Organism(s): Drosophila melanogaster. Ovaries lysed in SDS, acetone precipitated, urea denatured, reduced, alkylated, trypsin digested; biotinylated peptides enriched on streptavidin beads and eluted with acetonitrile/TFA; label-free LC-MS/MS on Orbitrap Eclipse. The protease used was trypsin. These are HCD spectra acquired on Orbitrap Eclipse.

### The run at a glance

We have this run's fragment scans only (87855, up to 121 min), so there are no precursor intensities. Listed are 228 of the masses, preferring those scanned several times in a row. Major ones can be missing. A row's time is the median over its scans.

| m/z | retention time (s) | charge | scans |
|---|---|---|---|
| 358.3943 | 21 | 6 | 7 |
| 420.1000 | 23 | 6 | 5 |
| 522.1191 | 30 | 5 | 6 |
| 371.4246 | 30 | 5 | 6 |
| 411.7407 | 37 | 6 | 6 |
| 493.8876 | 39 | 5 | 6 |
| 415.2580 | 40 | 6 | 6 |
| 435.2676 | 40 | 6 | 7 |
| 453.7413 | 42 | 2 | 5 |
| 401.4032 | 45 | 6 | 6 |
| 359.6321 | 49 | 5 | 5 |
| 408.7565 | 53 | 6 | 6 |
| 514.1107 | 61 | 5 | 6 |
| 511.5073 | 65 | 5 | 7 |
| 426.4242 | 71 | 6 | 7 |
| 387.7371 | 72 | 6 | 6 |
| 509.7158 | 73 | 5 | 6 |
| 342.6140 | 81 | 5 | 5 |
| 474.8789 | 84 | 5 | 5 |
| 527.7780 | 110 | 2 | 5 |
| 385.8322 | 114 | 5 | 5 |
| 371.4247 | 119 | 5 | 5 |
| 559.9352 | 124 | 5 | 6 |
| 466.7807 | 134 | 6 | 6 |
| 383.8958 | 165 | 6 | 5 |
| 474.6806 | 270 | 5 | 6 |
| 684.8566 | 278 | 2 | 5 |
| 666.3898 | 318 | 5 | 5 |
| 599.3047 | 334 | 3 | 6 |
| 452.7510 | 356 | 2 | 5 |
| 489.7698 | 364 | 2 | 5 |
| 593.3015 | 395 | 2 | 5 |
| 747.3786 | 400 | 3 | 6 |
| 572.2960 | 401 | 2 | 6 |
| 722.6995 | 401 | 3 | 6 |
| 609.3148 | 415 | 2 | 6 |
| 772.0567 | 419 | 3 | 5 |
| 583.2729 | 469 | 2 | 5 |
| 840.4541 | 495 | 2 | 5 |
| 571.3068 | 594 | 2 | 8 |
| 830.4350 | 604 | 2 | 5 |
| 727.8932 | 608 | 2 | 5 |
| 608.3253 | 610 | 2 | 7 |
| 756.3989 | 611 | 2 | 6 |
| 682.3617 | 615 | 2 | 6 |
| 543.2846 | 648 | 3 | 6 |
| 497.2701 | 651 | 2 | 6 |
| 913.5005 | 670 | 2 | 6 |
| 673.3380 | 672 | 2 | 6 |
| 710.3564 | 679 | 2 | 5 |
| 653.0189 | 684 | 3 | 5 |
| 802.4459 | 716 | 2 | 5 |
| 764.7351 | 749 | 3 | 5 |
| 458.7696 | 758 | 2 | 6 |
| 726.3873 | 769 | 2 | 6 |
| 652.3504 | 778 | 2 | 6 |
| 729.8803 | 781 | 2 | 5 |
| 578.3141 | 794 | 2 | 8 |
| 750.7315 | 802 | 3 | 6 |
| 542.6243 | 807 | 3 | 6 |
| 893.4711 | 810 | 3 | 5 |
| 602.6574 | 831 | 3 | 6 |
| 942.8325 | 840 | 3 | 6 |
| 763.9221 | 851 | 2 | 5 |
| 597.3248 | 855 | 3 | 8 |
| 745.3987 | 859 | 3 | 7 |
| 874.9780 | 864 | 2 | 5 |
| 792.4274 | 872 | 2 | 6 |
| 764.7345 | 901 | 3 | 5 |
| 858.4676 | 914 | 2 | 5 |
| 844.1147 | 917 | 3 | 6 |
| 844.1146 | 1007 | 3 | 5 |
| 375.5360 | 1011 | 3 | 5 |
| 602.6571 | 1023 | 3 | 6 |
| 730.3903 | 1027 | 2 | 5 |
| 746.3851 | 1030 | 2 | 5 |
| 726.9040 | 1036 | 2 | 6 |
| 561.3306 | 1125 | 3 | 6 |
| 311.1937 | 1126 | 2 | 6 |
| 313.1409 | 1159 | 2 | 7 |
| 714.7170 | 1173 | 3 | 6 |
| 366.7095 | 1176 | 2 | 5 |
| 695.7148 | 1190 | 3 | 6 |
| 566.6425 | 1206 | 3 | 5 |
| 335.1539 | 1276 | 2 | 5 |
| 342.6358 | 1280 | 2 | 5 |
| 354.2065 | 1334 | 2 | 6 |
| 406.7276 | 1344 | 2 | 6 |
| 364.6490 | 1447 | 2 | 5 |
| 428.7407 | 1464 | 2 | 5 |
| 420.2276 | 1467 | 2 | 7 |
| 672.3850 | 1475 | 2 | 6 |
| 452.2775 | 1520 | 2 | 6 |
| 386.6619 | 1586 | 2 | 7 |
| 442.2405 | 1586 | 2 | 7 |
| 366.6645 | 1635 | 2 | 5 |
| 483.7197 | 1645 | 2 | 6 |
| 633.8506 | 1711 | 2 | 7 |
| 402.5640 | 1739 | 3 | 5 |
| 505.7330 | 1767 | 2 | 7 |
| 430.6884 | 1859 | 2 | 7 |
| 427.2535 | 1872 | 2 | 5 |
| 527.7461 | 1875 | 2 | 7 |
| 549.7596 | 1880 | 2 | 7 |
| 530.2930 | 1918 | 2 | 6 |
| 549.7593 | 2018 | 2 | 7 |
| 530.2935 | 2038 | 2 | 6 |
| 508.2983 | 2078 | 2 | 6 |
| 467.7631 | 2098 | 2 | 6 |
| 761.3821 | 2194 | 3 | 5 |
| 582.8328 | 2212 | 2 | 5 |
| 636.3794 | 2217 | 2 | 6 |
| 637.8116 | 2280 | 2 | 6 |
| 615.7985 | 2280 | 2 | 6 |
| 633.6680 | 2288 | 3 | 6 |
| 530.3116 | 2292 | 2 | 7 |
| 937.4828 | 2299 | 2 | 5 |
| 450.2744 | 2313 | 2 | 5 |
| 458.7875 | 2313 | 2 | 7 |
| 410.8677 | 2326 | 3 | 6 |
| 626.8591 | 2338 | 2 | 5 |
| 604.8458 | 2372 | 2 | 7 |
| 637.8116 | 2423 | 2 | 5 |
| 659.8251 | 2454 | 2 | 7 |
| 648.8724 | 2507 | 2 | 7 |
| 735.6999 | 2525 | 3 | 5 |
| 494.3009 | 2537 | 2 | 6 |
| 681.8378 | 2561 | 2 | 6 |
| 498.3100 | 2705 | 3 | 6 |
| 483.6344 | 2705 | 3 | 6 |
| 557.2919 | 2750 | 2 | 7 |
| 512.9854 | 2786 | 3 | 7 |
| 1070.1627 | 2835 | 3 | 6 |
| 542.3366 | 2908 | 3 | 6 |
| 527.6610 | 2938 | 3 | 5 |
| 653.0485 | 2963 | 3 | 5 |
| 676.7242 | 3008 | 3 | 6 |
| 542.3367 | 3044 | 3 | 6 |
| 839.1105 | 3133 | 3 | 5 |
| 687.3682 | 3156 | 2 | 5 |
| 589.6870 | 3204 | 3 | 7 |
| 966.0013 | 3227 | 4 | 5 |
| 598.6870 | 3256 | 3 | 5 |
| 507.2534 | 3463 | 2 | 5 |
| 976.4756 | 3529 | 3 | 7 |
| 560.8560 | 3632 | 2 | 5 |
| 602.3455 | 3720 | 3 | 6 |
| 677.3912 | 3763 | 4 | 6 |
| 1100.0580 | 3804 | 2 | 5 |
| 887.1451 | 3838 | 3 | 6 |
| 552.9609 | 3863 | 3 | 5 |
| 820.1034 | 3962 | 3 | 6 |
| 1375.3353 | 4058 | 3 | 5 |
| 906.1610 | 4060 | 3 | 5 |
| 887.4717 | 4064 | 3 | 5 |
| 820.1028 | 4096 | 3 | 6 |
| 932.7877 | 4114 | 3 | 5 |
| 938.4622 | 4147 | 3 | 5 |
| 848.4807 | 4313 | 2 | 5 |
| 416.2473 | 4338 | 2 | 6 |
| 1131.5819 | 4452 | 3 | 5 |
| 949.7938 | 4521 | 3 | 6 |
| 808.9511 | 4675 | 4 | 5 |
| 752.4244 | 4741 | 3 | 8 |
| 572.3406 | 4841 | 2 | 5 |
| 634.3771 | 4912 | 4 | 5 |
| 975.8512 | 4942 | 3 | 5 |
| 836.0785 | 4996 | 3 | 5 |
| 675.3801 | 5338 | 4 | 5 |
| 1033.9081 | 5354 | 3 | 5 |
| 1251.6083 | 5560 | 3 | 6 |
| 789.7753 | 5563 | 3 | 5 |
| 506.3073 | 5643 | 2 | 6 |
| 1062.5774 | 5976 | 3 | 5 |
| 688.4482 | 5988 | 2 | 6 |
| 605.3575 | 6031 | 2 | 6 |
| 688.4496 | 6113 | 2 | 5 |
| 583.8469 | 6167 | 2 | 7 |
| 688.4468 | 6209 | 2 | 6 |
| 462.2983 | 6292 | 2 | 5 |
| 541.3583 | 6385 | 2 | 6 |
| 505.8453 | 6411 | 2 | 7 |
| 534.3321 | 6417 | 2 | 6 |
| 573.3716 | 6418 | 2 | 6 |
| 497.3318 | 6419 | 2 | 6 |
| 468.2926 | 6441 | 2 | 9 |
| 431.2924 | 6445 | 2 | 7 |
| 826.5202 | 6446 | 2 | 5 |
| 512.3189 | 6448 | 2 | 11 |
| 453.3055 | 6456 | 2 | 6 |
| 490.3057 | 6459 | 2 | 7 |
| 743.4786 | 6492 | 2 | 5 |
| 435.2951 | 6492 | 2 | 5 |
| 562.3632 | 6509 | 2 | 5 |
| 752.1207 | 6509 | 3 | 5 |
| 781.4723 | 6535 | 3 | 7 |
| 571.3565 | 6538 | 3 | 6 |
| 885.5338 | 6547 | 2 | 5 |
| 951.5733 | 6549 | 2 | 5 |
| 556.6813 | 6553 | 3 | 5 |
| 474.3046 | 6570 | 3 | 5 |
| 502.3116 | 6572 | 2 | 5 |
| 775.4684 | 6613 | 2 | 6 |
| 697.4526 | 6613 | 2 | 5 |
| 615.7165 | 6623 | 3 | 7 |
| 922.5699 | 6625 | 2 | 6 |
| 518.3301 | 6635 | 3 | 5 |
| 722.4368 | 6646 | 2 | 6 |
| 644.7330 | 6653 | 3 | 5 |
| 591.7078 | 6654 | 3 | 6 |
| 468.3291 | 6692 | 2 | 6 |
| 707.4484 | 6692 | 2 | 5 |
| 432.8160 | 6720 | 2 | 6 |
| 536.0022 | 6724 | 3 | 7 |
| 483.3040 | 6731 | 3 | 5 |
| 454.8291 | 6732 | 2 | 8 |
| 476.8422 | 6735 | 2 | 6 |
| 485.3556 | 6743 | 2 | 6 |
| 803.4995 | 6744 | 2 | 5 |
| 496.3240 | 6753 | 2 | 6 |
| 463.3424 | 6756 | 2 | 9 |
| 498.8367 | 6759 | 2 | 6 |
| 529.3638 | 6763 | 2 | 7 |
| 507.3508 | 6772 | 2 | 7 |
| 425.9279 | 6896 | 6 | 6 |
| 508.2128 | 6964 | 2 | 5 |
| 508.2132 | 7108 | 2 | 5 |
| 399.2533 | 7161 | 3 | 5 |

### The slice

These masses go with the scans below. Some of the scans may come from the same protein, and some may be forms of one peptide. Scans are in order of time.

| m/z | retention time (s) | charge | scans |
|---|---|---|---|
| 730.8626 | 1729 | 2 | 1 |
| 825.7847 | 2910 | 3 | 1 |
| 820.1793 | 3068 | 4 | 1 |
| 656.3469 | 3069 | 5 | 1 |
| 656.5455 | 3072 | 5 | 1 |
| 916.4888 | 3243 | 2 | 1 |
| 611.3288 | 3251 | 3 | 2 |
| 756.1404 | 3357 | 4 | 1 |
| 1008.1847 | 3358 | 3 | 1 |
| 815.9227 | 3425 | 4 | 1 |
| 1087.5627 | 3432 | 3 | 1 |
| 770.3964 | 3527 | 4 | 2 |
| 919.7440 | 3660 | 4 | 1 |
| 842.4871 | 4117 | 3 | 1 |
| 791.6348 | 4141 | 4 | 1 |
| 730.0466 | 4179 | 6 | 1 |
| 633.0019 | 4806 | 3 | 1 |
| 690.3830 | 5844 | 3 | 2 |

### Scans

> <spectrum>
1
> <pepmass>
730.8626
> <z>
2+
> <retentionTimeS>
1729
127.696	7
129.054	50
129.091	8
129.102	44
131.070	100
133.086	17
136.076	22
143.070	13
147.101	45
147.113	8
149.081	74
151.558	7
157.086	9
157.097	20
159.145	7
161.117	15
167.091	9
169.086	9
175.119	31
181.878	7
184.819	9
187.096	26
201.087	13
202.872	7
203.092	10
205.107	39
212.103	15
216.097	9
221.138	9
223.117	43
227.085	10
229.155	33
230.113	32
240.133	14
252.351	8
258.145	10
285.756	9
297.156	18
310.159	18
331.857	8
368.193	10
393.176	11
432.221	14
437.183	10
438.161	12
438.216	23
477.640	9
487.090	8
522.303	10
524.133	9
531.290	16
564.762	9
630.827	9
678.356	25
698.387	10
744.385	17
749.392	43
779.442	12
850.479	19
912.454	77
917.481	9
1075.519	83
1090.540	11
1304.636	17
Best hit: GVTQYYAFVQER, probability 99%
From: ATP-dependent RNA helicase me31b (me31B, P23128)
Peak assignments: 129.102: a2 | 136.076: Imm-Y | 157.097: b2 | 175.119: y1 | 240.133: b3-H2O | 258.145: b3 | 368.193: b4-H2O | 393.176: int. TQY | 432.221: y3 | 531.290: y4 | 678.356: y5 | 749.392: y6 | 912.454: y7 | 1075.519: y8 | 1304.636: y10

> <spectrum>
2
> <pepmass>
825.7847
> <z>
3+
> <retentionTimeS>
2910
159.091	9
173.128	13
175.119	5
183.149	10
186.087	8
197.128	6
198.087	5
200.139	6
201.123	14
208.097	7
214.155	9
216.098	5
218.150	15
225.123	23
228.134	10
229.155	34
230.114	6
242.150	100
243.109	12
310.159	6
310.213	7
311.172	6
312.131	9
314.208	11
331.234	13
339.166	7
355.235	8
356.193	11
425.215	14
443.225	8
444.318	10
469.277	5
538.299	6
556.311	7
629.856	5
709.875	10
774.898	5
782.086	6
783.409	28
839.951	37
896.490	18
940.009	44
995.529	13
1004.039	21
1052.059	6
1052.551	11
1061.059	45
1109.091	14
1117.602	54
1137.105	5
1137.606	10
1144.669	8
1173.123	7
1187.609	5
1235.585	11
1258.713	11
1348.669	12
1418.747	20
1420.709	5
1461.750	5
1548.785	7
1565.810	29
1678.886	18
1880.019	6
Best hit: LQINQSIIFC[+57.0215]NSTQRVELLAK, probability 99%
From: ATP-dependent RNA helicase me31b (me31B, P23128)
Peak assignments: 198.087: int. QS-H2O | 200.139: y2-H2O | 201.123: y2-NH3 | 214.155: a2 | 216.098: int. QS | 218.150: y2 | 225.123: b2-NH3 | 228.134: int. IN | 230.114: int. TQ | 242.150: b2 | 243.109: int. NQ | 314.208: y3-NH3 | 331.234: y3 | 355.235: b3 | 356.193: int. QIN | 443.225: int. INQS | 444.318: y4 | 469.277: b4 | 629.856: y11 2+ | 709.875: y12 2+ | 774.898: y13-NH3 2+ | 783.409: y13 2+ | 839.951: y14 2+ | 896.490: y15 2+ | 940.009: y16 2+ | 995.529: y17-NH3 2+ | 1004.039: y17 2+ | 1052.059: y18-H2O 2+ | 1052.551: y18-NH3 2+ | 1061.059: y18 2+ | 1109.091: y19-NH3 2+ | 1117.602: y19 2+ | 1144.669: y10 | 1173.123: y20-NH3 2+ | 1258.713: y11 | 1418.747: y12 | 1548.785: y13-NH3 | 1565.810: y13 | 1678.886: y14

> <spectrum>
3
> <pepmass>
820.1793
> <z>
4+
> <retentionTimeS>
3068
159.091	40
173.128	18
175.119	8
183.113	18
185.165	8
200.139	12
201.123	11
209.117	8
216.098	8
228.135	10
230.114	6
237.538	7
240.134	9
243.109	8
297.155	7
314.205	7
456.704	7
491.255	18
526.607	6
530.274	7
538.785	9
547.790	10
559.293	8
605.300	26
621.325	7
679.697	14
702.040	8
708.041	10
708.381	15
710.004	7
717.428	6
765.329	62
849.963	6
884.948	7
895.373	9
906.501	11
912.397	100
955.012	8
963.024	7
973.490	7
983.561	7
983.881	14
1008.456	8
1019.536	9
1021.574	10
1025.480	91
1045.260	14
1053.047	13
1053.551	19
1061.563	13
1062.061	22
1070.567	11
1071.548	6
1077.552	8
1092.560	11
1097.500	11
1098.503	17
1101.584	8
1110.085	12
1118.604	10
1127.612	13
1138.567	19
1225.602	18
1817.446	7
Best hit: QKVHC[+57.0215]LNTLFSKLQINQSIIFC[+57.0215]NSTQR, probability 90%
From: ATP-dependent RNA helicase me31b (me31B, P23128)
Peak assignments: 173.128: int. SI-CO | 175.119: y1 | 183.113: int. SI-H2O | 200.139: int. LN-CO | 201.123: int. SI | 216.098: int. NT | 228.135: int. LN | 230.114: int. TQ | 240.134: b2-NH3 | 243.109: int. NQ | 314.205: int. SII | 456.704: y7 2+ | 491.255: y4 | 538.785: b9-H2O 2+ | 547.790: b9 2+ | 605.300: y5 | 621.325: b10 2+ | 765.329: y6 | 895.373: y7-NH3 | 912.397: y7 | 963.024: b16 2+ | 1008.456: y8-NH3 | 1025.480: y8 | 1061.563: b18-H2O 2+ | 1062.061: b18-NH3 2+ | 1070.567: b18 2+ | 1077.552: b9-NH3 | 1092.560: y18 2+ | 1118.604: b19-NH3 2+ | 1138.567: y9 | 1225.602: y10

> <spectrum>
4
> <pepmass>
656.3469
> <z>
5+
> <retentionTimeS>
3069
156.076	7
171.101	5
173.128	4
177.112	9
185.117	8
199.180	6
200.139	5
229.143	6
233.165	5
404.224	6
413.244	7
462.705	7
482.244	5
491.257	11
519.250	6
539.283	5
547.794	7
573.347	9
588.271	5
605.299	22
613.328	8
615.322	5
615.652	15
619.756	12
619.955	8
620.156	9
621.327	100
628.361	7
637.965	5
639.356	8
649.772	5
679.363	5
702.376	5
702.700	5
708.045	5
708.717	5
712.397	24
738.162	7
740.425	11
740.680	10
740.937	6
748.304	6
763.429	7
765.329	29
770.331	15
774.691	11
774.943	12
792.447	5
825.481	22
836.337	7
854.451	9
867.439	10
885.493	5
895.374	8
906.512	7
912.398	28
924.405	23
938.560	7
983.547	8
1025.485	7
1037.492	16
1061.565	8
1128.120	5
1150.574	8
Same neutral mass as scan 3, in a different charge state and at about the same time. Shared peaks include that scan's b9 2+, b10 2+, y4, y5, y6, y7 and y8.
Best hit: QKVHC[+57.0215]LNTLFSKLQINQSIIFC[+57.0215]NSTQR, probability 90%
From: ATP-dependent RNA helicase me31b (me31B, P23128)
Peak assignments: 404.224: y3 | 482.244: b8-H2O 2+ | 491.257: y4 | 539.283: b9-NH3 2+ | 547.794: b9 2+ | 588.271: y5-NH3 | 605.299: y5 | 621.327: b10 2+ | 748.304: y6-NH3 | 765.329: y6 | 895.374: y7-NH3 | 912.398: y7 | 1025.485: y8 | 1061.565: b18-H2O 2+

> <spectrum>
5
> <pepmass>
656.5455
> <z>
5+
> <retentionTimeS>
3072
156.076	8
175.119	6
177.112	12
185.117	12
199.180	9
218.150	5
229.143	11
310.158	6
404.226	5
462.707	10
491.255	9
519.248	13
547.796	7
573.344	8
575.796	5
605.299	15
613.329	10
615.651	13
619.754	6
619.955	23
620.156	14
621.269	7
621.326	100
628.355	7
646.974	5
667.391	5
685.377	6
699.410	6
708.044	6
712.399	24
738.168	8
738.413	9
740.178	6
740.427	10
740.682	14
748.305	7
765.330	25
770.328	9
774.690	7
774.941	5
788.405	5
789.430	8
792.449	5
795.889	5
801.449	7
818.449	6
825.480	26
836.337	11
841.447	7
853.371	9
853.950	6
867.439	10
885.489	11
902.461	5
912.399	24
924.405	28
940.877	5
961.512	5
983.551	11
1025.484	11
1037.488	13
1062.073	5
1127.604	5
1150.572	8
Best hit: QKVHC[+57.0215]LNTLFSKLQINQSIIFC[+57.0215]NSTQR via the M+1 peak, probability 90%
From: ATP-dependent RNA helicase me31b (me31B, P23128)
Peak assignments: 175.119: y1 | 404.226: y3 | 491.255: y4 | 547.796: b9 2+ | 605.299: y5 | 621.326: b10 2+ | 748.305: y6-NH3 | 765.330: y6 | 902.461: y15-H2O 2+ | 912.399: y7 | 1025.484: y8

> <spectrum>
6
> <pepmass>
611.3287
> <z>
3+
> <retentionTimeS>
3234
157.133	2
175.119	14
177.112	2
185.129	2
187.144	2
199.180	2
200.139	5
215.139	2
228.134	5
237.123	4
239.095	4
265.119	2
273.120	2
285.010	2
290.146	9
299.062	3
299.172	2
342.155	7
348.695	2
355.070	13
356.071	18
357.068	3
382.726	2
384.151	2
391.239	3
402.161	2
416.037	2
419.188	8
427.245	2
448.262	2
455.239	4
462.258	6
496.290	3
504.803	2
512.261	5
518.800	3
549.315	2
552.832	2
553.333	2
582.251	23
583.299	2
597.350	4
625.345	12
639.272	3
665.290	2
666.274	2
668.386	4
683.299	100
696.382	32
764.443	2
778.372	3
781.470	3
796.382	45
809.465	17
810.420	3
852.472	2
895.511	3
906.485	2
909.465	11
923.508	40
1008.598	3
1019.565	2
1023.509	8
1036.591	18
Best hit: FGHLGIAINLITYEDR, probability 99%
From: ATP-dependent RNA helicase me31b (me31B, P23128)
Peak assignments: 157.133: int. IA-CO | 175.119: y1 | 185.129: int. IA | 187.144: int. IT-CO | 200.139: int. IN-CO | 215.139: int. IT | 228.134: int. IN | 237.123: int. TY-CO | 265.119: int. TY | 273.120: y2-NH3 | 290.146: y2 | 299.172: int. AIN | 342.155: b3 | 348.695: b7 2+ | 402.161: y3-NH3 | 419.188: y3 | 427.245: a4 | 455.239: b4 | 462.258: b9 2+ | 512.261: b5 | 518.800: b10 2+ | 582.251: y4 | 597.350: a6 | 625.345: b6 | 665.290: y5-H2O | 666.274: y5-NH3 | 668.386: a7 | 683.299: y5 | 696.382: b7 | 778.372: y6-H2O | 781.470: a8 | 796.382: y6 | 809.465: b8 | 895.511: a9 | 906.485: b9-NH3 | 909.465: y7 | 923.508: b9 | 1008.598: a10 | 1019.565: b10-NH3 | 1023.509: y8 | 1036.591: b10

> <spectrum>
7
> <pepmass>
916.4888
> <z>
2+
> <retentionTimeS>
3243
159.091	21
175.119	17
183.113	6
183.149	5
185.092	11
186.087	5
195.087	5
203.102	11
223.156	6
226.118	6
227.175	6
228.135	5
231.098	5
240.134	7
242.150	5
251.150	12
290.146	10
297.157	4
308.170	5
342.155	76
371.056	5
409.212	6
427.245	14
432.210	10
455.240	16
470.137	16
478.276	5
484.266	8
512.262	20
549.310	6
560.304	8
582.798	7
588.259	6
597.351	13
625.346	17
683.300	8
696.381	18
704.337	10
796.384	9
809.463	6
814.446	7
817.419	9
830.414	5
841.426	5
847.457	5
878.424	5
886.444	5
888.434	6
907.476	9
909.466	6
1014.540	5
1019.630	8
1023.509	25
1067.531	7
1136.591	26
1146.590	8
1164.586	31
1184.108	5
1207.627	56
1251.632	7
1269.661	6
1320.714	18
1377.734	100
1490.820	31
The same neutral mass as scan 6, in a different charge state and at about the same time. Shared peaks include that scan's b7, b8, y1, y2, y5, y6, y7 and y8.
Best hit: FGHLGIAINLITYEDR, probability 99%
From: ATP-dependent RNA helicase me31b (me31B, P23128)
Peak assignments: 175.119: y1 | 195.087: int. GH | 223.156: int. HL-CO | 227.175: int. LI | 228.135: int. IN | 242.150: int. GIA | 251.150: int. HL | 290.146: y2 | 308.170: int. GHL | 342.155: b3 | 427.245: a4 | 455.240: b4 | 484.266: a5 | 512.262: b5 | 597.351: a6 | 625.346: b6 | 683.300: y5 | 696.381: b7 | 796.384: y6 | 809.463: b8 | 814.446: y14 2+ | 907.476: parent-H2O 2+ | 909.466: y7 | 1023.509: y8 | 1136.591: y9 | 1207.627: y10 | 1320.714: y11 | 1377.734: y12 | 1490.820: y13

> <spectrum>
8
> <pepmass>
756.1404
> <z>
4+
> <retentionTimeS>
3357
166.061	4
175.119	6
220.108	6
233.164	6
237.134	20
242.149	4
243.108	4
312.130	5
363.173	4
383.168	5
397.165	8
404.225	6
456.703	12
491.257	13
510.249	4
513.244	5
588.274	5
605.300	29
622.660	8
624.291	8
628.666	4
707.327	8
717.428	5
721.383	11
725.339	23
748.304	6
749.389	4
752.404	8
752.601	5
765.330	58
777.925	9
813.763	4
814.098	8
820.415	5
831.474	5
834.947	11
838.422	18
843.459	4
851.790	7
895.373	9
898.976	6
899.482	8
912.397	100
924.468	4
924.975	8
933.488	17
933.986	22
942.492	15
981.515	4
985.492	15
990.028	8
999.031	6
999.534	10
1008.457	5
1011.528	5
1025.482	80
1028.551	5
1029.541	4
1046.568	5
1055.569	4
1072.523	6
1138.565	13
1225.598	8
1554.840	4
Against scan 3, this peptide measures about 256.16 Da lighter. The peaks in common include scan 3's y4, y5, y6, y7, y7 2+, y8, y9 and y10. Shifted by that mass, divided by the ion's charge: scan 3's b16 2+ to 834.947 (b14 2+ here), b18 2+ to 942.492 (b16 2+ here).
Best hit: VHC[+57.0215]LNTLFSKLQINQSIIFC[+57.0215]NSTQR, probability 99%
From: ATP-dependent RNA helicase me31b (me31B, P23128)
Peak assignments: 175.119: y1 | 237.134: b2 | 242.149: int. LQ | 243.108: int. NQ | 363.173: b6 2+ | 383.168: y6 2+ | 397.165: b3 | 404.225: y3 | 456.703: y7 2+ | 491.257: y4 | 510.249: b4 | 513.244: y8 2+ | 588.274: y5-NH3 | 605.300: y5 | 624.291: b5 | 628.666: b16 3+ | 707.327: b6-H2O | 721.383: b12 2+ | 725.339: b6 | 748.304: y6-NH3 | 765.330: y6 | 777.925: b13 2+ | 820.415: b7-H2O | 834.947: b14 2+ | 838.422: b7 | 895.373: y7-NH3 | 898.976: b15 2+ | 899.482: b15 2+ 13C | 912.397: y7 | 933.488: b16-H2O 2+ | 933.986: b16-NH3 2+ | 942.492: b16 2+ | 985.492: b8 | 990.028: b17-H2O 2+ | 999.031: b17 2+ | 999.534: b17 2+ 13C | 1008.457: y8-NH3 | 1025.482: y8 | 1046.568: b18-H2O 2+ | 1055.569: b18 2+ | 1072.523: b9 | 1138.565: y9 | 1225.598: y10 | 1554.840: b13

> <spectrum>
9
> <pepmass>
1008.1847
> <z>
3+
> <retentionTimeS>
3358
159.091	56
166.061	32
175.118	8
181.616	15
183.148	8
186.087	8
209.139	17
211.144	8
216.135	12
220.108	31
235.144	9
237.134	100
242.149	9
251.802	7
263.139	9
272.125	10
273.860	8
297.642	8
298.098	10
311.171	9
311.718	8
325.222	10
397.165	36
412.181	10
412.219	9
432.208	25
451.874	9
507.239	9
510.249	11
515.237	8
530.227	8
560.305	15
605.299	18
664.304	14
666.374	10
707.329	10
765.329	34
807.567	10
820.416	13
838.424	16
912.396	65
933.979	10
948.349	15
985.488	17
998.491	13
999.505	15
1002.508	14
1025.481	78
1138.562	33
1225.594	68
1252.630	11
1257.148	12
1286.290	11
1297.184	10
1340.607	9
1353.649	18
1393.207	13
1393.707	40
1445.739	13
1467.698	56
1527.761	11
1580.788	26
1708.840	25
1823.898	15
Best hit: VHC[+57.0215]LNTLFSKLQINQSIIFC[+57.0215]NSTQR via the M+1 peak, probability 99%
From: ATP-dependent RNA helicase me31b (me31B, P23128)
Peak assignments: 175.118: y1 | 209.139: a2 | 216.135: int. SK | 237.134: b2 | 242.149: int. LQ | 298.098: int. HC[+57.0215] | 397.165: b3 | 510.249: b4 | 605.299: y5 | 707.329: b6-H2O | 765.329: y6 | 820.416: b7-H2O | 838.424: b7 | 912.396: y7 | 933.979: b16-NH3 2+ | 985.488: b8 | 1025.481: y8 | 1138.562: y9 | 1225.594: y10 | 1257.148: b21-H2O 2+ | 1353.649: y11 | 1393.207: y23 2+ | 1393.707: y23 2+ 13C | 1467.698: y12 | 1580.788: y13 | 1708.840: y14

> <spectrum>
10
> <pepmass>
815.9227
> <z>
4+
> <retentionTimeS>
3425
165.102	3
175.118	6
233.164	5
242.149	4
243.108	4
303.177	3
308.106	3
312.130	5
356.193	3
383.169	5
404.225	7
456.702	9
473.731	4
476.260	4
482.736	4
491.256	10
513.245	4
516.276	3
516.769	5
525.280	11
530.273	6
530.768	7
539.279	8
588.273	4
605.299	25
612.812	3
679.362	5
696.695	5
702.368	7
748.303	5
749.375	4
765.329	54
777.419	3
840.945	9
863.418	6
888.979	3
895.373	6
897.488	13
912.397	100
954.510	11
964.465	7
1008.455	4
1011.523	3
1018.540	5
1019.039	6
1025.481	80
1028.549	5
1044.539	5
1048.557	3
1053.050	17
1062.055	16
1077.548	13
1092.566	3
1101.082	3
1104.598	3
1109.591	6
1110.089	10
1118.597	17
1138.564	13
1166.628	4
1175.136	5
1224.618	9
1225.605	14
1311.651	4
Relative to scan 3, this peptide measures about 17.03 Da lighter. Shared peaks include scan 3's y5, y6, y7, y7 2+, y8, y9, y10 and y18 2+. Moved by the same mass, divided by the ion's charge: that scan's b9 2+ to 539.279, b10 2+ to 612.812, b16 2+ to 954.510, b18 2+ to 1062.055.
Best hit: [-17.0265]-QKVHC[+57.0215]LNTLFSKLQINQSIIFC[+57.0215]NSTQR, probability 99%
From: ATP-dependent RNA helicase me31b (me31B, P23128)
Peak assignments: 175.118: y1 | 242.149: int. LQ | 243.108: int. NQ | 303.177: y2 | 308.106: int. FC[+57.0215] | 356.193: int. QIN | 383.169: y6 2+ | 404.225: y3 | 456.702: y7 2+ | 473.731: b8-H2O 2+ | 476.260: b4 | 482.736: b8 2+ | 491.256: y4 | 513.245: y8 2+ | 530.273: b9-H2O 2+ | 530.768: b9-NH3 2+ | 539.279: b9 2+ | 588.273: y5-NH3 | 605.299: y5 | 612.812: b10 2+ | 679.362: b17 3+ | 748.303: y6-NH3 | 749.375: b6 | 765.329: y6 | 840.945: b14 2+ | 863.418: b7 | 888.979: b15-NH3 2+ | 895.373: y7-NH3 | 897.488: b15 2+ | 912.397: y7 | 954.510: b16 2+ | 964.465: b8 | 1008.455: y8-NH3 | 1018.540: b17 2+ | 1019.039: b17 2+ 13C | 1025.481: y8 | 1053.050: b18-H2O 2+ | 1062.055: b18 2+ | 1077.548: b9 | 1092.566: y18 2+ | 1109.591: b19-H2O 2+ | 1110.089: b19-NH3 2+ | 1118.597: b19 2+ | 1138.564: y9 | 1166.628: b20-NH3 2+ | 1175.136: b20 2+ | 1224.618: b10 | 1225.605: y10 | 1311.651: b11

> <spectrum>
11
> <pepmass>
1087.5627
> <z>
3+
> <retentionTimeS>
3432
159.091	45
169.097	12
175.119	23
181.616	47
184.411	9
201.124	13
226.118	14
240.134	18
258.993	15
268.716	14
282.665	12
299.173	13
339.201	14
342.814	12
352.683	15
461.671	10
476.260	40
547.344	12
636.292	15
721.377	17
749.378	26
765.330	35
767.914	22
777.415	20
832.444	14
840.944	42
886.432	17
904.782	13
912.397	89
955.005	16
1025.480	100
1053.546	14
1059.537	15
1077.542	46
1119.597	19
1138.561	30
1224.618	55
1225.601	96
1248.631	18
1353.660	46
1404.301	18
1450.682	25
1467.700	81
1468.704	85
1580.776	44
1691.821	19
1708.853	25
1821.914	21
The same neutral mass as scan 10, at another charge and at about the same time. Shared peaks include scan 10's b10, b14 2+, y1, y6, y7, y8, y9 and y10.
Best hit: [-17.0265]-QKVHC[+57.0215]LNTLFSKLQINQSIIFC[+57.0215]NSTQR, probability 99%
From: ATP-dependent RNA helicase me31b (me31B, P23128)
Peak assignments: 175.119: y1 | 201.124: int. SI | 240.134: b2 | 339.201: b3 | 476.260: b4 | 636.292: b5 | 721.377: a6 | 749.378: b6 | 765.330: y6 | 767.914: b13-H2O 2+ | 832.444: b14-NH3 2+ | 840.944: b14 2+ | 912.397: y7 | 1025.480: y8 | 1053.546: b18-NH3 2+ | 1059.537: b9-H2O | 1077.542: b9 | 1138.561: y9 | 1224.618: b10 | 1225.601: y10 | 1353.660: y11 | 1450.682: y12-NH3 | 1467.700: y12 | 1468.704: y12 13C | 1580.776: y13 | 1691.821: y14-NH3 | 1708.853: y14 | 1821.914: y15

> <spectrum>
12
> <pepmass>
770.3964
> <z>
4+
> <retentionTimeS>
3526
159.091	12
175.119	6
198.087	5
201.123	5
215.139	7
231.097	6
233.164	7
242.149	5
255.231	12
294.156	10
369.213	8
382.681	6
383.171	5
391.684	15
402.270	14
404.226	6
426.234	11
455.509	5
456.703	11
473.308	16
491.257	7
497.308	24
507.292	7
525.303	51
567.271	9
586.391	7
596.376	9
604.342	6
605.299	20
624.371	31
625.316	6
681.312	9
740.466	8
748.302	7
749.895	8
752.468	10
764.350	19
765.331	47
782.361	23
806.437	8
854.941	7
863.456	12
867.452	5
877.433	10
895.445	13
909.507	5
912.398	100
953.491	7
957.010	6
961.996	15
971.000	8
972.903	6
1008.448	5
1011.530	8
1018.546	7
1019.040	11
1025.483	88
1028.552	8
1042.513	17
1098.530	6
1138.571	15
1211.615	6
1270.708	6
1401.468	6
Against scan 8, this peptide measures about 57.02 Da heavier. Shared peaks include that scan's y4, y5, y6, y6 2+, y7, y7 2+, y8 and y9. Shifted by that mass, divided by the ion's charge: scan 8's b2 to 294.156, b4 to 567.271, b5 to 681.312, b6 to 782.361, b6 2+ to 391.684.
Best hit: [+57.0215]-VHC[+57.0215]LNTLFSKLQINQSIIFC[+57.0215]NSTQR, probability 50%; else VH[+57.0215]C[+57.0215]LNTLFSKLQINQSIIFC[+57.0215]NSTQR, probability 20%; else something unlisted, probability 30%
Too few site-determining ions to place the modification firmly.
From: ATP-dependent RNA helicase me31b (me31B, P23128), if the peptide is right
Peak assignments (first sequence): 175.119: y1 | 201.123: int. SI | 215.139: int. TL | 242.149: int. LQ | 294.156: b2 | 382.681: b6-H2O 2+ | 383.171: y6 2+ | 391.684: b6 2+ | 404.226: y3 | 456.703: y7 2+ | 491.257: y4 | 567.271: b4 | 605.299: y5 | 681.312: b5 | 748.302: y6-NH3 | 749.895: b12 2+ | 764.350: b6-H2O | 765.331: y6 | 782.361: b6 | 806.437: b13 2+ | 863.456: b14 2+ | 867.452: a7 | 877.433: b7-H2O | 895.445: b7 | 912.398: y7 | 961.996: b16-H2O 2+ | 971.000: b16 2+ | 1008.448: y8-NH3 | 1018.546: b17-H2O 2+ | 1019.040: y17 2+ | 1025.483: y8 | 1042.513: b8 | 1138.571: y9

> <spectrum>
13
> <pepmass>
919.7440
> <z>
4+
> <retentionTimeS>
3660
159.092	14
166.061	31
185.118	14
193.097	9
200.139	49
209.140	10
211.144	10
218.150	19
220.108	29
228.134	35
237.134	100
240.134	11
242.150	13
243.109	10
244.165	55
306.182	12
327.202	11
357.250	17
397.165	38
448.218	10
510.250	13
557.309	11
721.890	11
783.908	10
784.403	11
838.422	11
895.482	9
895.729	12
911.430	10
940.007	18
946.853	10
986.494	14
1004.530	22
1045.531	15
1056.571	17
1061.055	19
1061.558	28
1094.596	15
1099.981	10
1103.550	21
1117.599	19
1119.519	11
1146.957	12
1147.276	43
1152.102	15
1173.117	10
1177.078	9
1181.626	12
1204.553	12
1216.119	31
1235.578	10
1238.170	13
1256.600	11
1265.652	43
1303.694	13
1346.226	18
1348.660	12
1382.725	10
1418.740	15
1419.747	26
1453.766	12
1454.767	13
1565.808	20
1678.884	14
Best hit: VHC[+57.0215]LNTLFSKLQINQSIIFC[+57.0215]NSTQRVELLAK via the M+1 peak, probability 90%
From: ATP-dependent RNA helicase me31b (me31B, P23128)
Peak assignments: 200.139: y2-H2O | 209.140: a2 | 218.150: y2 | 237.134: b2 | 397.165: b3 | 510.250: b4 | 838.422: b7 | 940.007: y16 2+ | 1061.055: y18 2+ | 1061.558: y18 2+ 13C | 1117.599: y19 2+ | 1173.117: y20-NH3 2+ | 1181.626: y20 2+ | 1238.170: y21 2+ | 1418.740: y12 | 1419.747: y12 13C | 1565.808: y13 | 1678.884: y14

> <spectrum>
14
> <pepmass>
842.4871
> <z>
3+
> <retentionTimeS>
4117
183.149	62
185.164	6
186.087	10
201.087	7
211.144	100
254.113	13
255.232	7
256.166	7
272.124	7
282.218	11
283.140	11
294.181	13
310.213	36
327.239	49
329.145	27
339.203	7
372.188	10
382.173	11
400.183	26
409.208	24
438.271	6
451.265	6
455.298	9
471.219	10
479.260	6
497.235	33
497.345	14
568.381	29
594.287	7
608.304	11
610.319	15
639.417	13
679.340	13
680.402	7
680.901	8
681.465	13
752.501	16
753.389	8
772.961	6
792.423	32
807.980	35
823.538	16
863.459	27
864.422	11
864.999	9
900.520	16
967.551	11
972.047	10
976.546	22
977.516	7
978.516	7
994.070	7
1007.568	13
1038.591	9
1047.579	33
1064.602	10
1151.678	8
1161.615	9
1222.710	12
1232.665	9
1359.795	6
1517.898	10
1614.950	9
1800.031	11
Best hit: none found

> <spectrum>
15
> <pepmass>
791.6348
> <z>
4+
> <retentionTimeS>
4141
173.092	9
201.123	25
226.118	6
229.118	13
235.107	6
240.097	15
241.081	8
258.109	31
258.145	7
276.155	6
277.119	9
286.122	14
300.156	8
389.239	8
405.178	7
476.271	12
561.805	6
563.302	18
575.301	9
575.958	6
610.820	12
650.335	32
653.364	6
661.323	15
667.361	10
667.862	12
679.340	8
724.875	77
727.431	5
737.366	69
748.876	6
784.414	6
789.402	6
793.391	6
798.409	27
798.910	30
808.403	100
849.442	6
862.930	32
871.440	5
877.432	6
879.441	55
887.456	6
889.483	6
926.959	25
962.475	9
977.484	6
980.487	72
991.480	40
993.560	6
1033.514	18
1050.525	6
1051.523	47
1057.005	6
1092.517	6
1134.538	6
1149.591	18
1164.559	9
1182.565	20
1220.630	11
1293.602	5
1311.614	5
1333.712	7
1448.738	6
Best hit: DIKEKLC[+57.0215]YVALDFEQEMATAASSSSLEK, probability 99%
From: Actin-5C (Act5C, P10987) (or a close relative)
Peak assignments: 173.092: int. AT | 201.123: a2 | 229.118: b2 | 240.097: int. EQ-H2O | 258.109: int. EQ | 258.145: y2-H2O | 276.155: y2 | 277.119: int. FE | 300.156: int. ALD | 389.239: y3 | 405.178: int. FEQ | 476.271: y4 | 563.302: y5 | 575.301: b9 2+ | 610.820: b10 2+ | 650.335: y6 | 661.323: b16 3+ | 667.361: b11 2+ | 667.862: b11 2+ 13C | 724.875: b12 2+ | 727.431: b6 | 737.366: y7 | 789.402: b13-H2O 2+ | 798.409: b13 2+ | 798.910: b13 2+ 13C | 808.403: y8 | 862.930: b14 2+ | 879.441: y9 | 887.456: b7 | 926.959: b15 2+ | 962.475: y10-H2O | 980.487: y10 | 991.480: b16 2+ | 1050.525: b8 | 1051.523: y11 | 1057.005: b17 2+ | 1092.517: b18 2+ | 1134.538: b19-NH3 2+ | 1149.591: b9 | 1164.559: y12-H2O | 1182.565: y12 | 1220.630: b10 | 1293.602: y13-H2O | 1311.614: y13 | 1333.712: b11 | 1448.738: b12

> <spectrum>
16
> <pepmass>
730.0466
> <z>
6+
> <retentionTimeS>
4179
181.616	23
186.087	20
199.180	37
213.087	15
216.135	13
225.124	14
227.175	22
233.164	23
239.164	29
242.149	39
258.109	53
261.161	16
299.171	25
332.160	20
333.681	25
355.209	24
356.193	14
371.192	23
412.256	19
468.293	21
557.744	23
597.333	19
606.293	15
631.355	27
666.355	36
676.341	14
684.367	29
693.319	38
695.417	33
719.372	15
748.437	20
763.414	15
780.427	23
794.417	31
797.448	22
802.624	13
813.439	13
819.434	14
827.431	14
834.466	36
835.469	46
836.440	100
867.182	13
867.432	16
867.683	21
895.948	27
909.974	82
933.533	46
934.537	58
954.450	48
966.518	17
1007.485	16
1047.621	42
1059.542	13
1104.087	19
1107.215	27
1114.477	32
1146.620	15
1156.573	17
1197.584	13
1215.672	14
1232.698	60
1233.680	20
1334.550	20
Best hit: LQINQSIIFC[+57.0215]NSTQRVELLAKKITELGYC[+57.0215]C[+57.0215]YYIHAK, probability 90%
From: ATP-dependent RNA helicase me31b (me31B, P23128)
Peak assignments: 225.124: b2-NH3 | 242.149: b2 | 355.209: y3 | 356.193: int. QIN | 468.293: y4 | 557.744: y8 2+ | 597.333: b5 | 631.355: y5 | 666.355: b6-H2O | 684.367: b6 | 780.427: b7-NH3 | 794.417: y6 | 797.448: b7 | 954.450: y7 | 1114.477: y8 | 1334.550: y10

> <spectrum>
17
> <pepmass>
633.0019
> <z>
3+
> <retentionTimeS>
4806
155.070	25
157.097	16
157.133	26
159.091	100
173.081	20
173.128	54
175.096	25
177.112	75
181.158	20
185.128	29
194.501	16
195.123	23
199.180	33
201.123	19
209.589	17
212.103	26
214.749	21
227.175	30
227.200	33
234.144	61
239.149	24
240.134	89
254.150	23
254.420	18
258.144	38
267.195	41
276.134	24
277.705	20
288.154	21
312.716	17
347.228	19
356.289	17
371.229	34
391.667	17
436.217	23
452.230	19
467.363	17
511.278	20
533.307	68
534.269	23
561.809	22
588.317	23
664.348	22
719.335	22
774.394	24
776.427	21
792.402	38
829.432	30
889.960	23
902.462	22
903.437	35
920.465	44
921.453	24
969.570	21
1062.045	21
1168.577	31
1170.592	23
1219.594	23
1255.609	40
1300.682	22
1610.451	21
Best hit: GSILASLSTFQQMWISK, probability 99%
From: Actin-5C (Act5C, P10987) (or a close relative)
Peak assignments: 157.133: int. LA-CO | 159.091: Imm-W | 173.128: int. SI-CO | 185.128: int. LA | 199.180: int. IL-CO | 201.123: int. SI | 227.175: int. IL | 234.144: y2 | 240.134: b3-H2O | 258.144: b3 | 276.134: int. FQ | 288.154: int. SLS | 347.228: y3 | 371.229: b4 | 533.307: y4 | 534.269: y8 2+ | 664.348: y5 | 774.394: y6-H2O | 792.402: y6 | 903.437: y7-NH3 | 920.465: y7 | 1168.577: y9 | 1255.609: y10

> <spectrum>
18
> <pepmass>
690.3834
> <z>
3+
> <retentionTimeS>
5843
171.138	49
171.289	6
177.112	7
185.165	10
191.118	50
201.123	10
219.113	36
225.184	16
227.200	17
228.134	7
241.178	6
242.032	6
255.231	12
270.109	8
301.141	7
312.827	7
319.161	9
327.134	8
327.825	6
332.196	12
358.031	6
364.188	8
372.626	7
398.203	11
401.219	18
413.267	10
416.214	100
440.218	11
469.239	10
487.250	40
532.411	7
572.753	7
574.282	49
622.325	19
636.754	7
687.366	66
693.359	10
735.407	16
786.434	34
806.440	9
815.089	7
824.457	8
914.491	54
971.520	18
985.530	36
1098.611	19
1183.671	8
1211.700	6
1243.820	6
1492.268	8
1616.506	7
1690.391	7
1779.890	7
Best hit: AFISIYYLLAGAVLSAPGDK, probability 99%
From: Mevalonate kinase (Mvk, Q7K2V9)
Peak assignments: 191.118: a2 | 201.123: int. IS | 219.113: b2 | 228.134: int. GAV | 270.109: int. PGD | 319.161: y3 | 327.134: int. YY | 332.196: b3 | 364.188: int. SIY | 398.203: y4-H2O | 401.219: b4-H2O | 416.214: y4 | 440.218: int. IYY | 469.239: y5-H2O | 487.250: y5 | 574.282: y6 | 687.366: y7 | 786.434: y8 | 914.491: y10 | 971.520: b8 | 985.530: y11 | 1098.611: y12 | 1211.700: y13

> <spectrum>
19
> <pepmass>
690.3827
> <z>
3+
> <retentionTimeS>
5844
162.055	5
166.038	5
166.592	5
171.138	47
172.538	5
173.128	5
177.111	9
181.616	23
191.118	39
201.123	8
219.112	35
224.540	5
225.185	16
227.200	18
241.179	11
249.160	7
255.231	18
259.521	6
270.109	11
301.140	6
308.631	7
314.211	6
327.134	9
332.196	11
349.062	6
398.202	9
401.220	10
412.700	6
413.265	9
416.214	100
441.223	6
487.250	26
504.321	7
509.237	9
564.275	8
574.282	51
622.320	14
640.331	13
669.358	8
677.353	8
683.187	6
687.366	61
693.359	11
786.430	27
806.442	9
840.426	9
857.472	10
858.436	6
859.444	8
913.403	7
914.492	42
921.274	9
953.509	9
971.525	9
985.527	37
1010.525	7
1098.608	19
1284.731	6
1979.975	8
Same precursor as scan 18 and at about the same time. Shared peaks include scan 18's y4, y5, y6, y7, y8, y10, y11 and y12.
Best hit: AFISIYYLLAGAVLSAPGDK, probability 99%
From: Mevalonate kinase (Mvk, Q7K2V9)
Peak assignments: 173.128: int. IS-CO | 191.118: a2 | 201.123: int. IS | 219.112: b2 | 270.109: int. PGD | 327.134: int. YY | 332.196: b3 | 398.202: y4-H2O | 401.220: b4-H2O | 416.214: y4 | 487.250: y5 | 574.282: y6 | 669.358: y7-H2O | 687.366: y7 | 786.430: y8 | 840.426: b7-H2O | 857.472: y9 | 858.436: b7 | 914.492: y10 | 953.509: b8-H2O | 971.525: b8 | 985.527: y11 | 1098.608: y12

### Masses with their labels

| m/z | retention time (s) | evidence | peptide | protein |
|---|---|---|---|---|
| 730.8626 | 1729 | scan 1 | GVTQYYAFVQER | me31B |
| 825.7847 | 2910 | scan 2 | LQINQSIIFC[+57.0215]NSTQRVELLAK | me31B |
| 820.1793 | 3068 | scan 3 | QKVHC[+57.0215]LNTLFSKLQINQSIIFC[+57.0215]NSTQR | me31B |
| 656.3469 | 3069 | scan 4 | QKVHC[+57.0215]LNTLFSKLQINQSIIFC[+57.0215]NSTQR | me31B |
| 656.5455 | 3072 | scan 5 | QKVHC[+57.0215]LNTLFSKLQINQSIIFC[+57.0215]NSTQR via the M+1 peak | me31B |
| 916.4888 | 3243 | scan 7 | FGHLGIAINLITYEDR | me31B |
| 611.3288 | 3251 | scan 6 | FGHLGIAINLITYEDR | me31B |
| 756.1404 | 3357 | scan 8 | VHC[+57.0215]LNTLFSKLQINQSIIFC[+57.0215]NSTQR | me31B |
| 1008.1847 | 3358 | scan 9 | VHC[+57.0215]LNTLFSKLQINQSIIFC[+57.0215]NSTQR via the M+1 peak | me31B |
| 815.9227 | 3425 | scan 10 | [-17.0265]-QKVHC[+57.0215]LNTLFSKLQINQSIIFC[+57.0215]NSTQR | me31B |
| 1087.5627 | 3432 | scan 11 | [-17.0265]-QKVHC[+57.0215]LNTLFSKLQINQSIIFC[+57.0215]NSTQR | me31B |
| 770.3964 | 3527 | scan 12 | [+57.0215]-VHC[+57.0215]LNTLFSKLQINQSIIFC[+57.0215]NSTQR (uncertain) | me31B, if the peptide is right |
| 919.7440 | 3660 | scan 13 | VHC[+57.0215]LNTLFSKLQINQSIIFC[+57.0215]NSTQRVELLAK via the M+1 peak | me31B |
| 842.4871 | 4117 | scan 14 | unlabelled | - |
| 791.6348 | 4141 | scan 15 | DIKEKLC[+57.0215]YVALDFEQEMATAASSSSLEK | Act5C (or a close relative) |
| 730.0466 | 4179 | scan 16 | LQINQSIIFC[+57.0215]NSTQRVELLAKKITELGYC[+57.0215]C[+57.0215]YYIHAK | me31B |
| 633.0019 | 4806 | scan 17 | GSILASLSTFQQMWISK | Act5C (or a close relative) |
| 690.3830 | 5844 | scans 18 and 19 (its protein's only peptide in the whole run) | AFISIYYLLAGAVLSAPGDK | Mvk (rests on one peptide) |

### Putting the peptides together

- Scans 1, 2, 3, 4, 5, 6, 7, 8, 9, 10, 11, 13 and 16: 7 peptides of ATP-dependent RNA helicase me31b (me31B, P23128). These scans cover residues 269-328 and 389-404 of its 459 residues. Scan 12 may belong here too.
- Scans 15 and 17: 2 peptides of Actin-5C (Act5C, P10987). These scans cover residues 212-239 and 344-360 of its 376 residues. Each could also come from a close relative.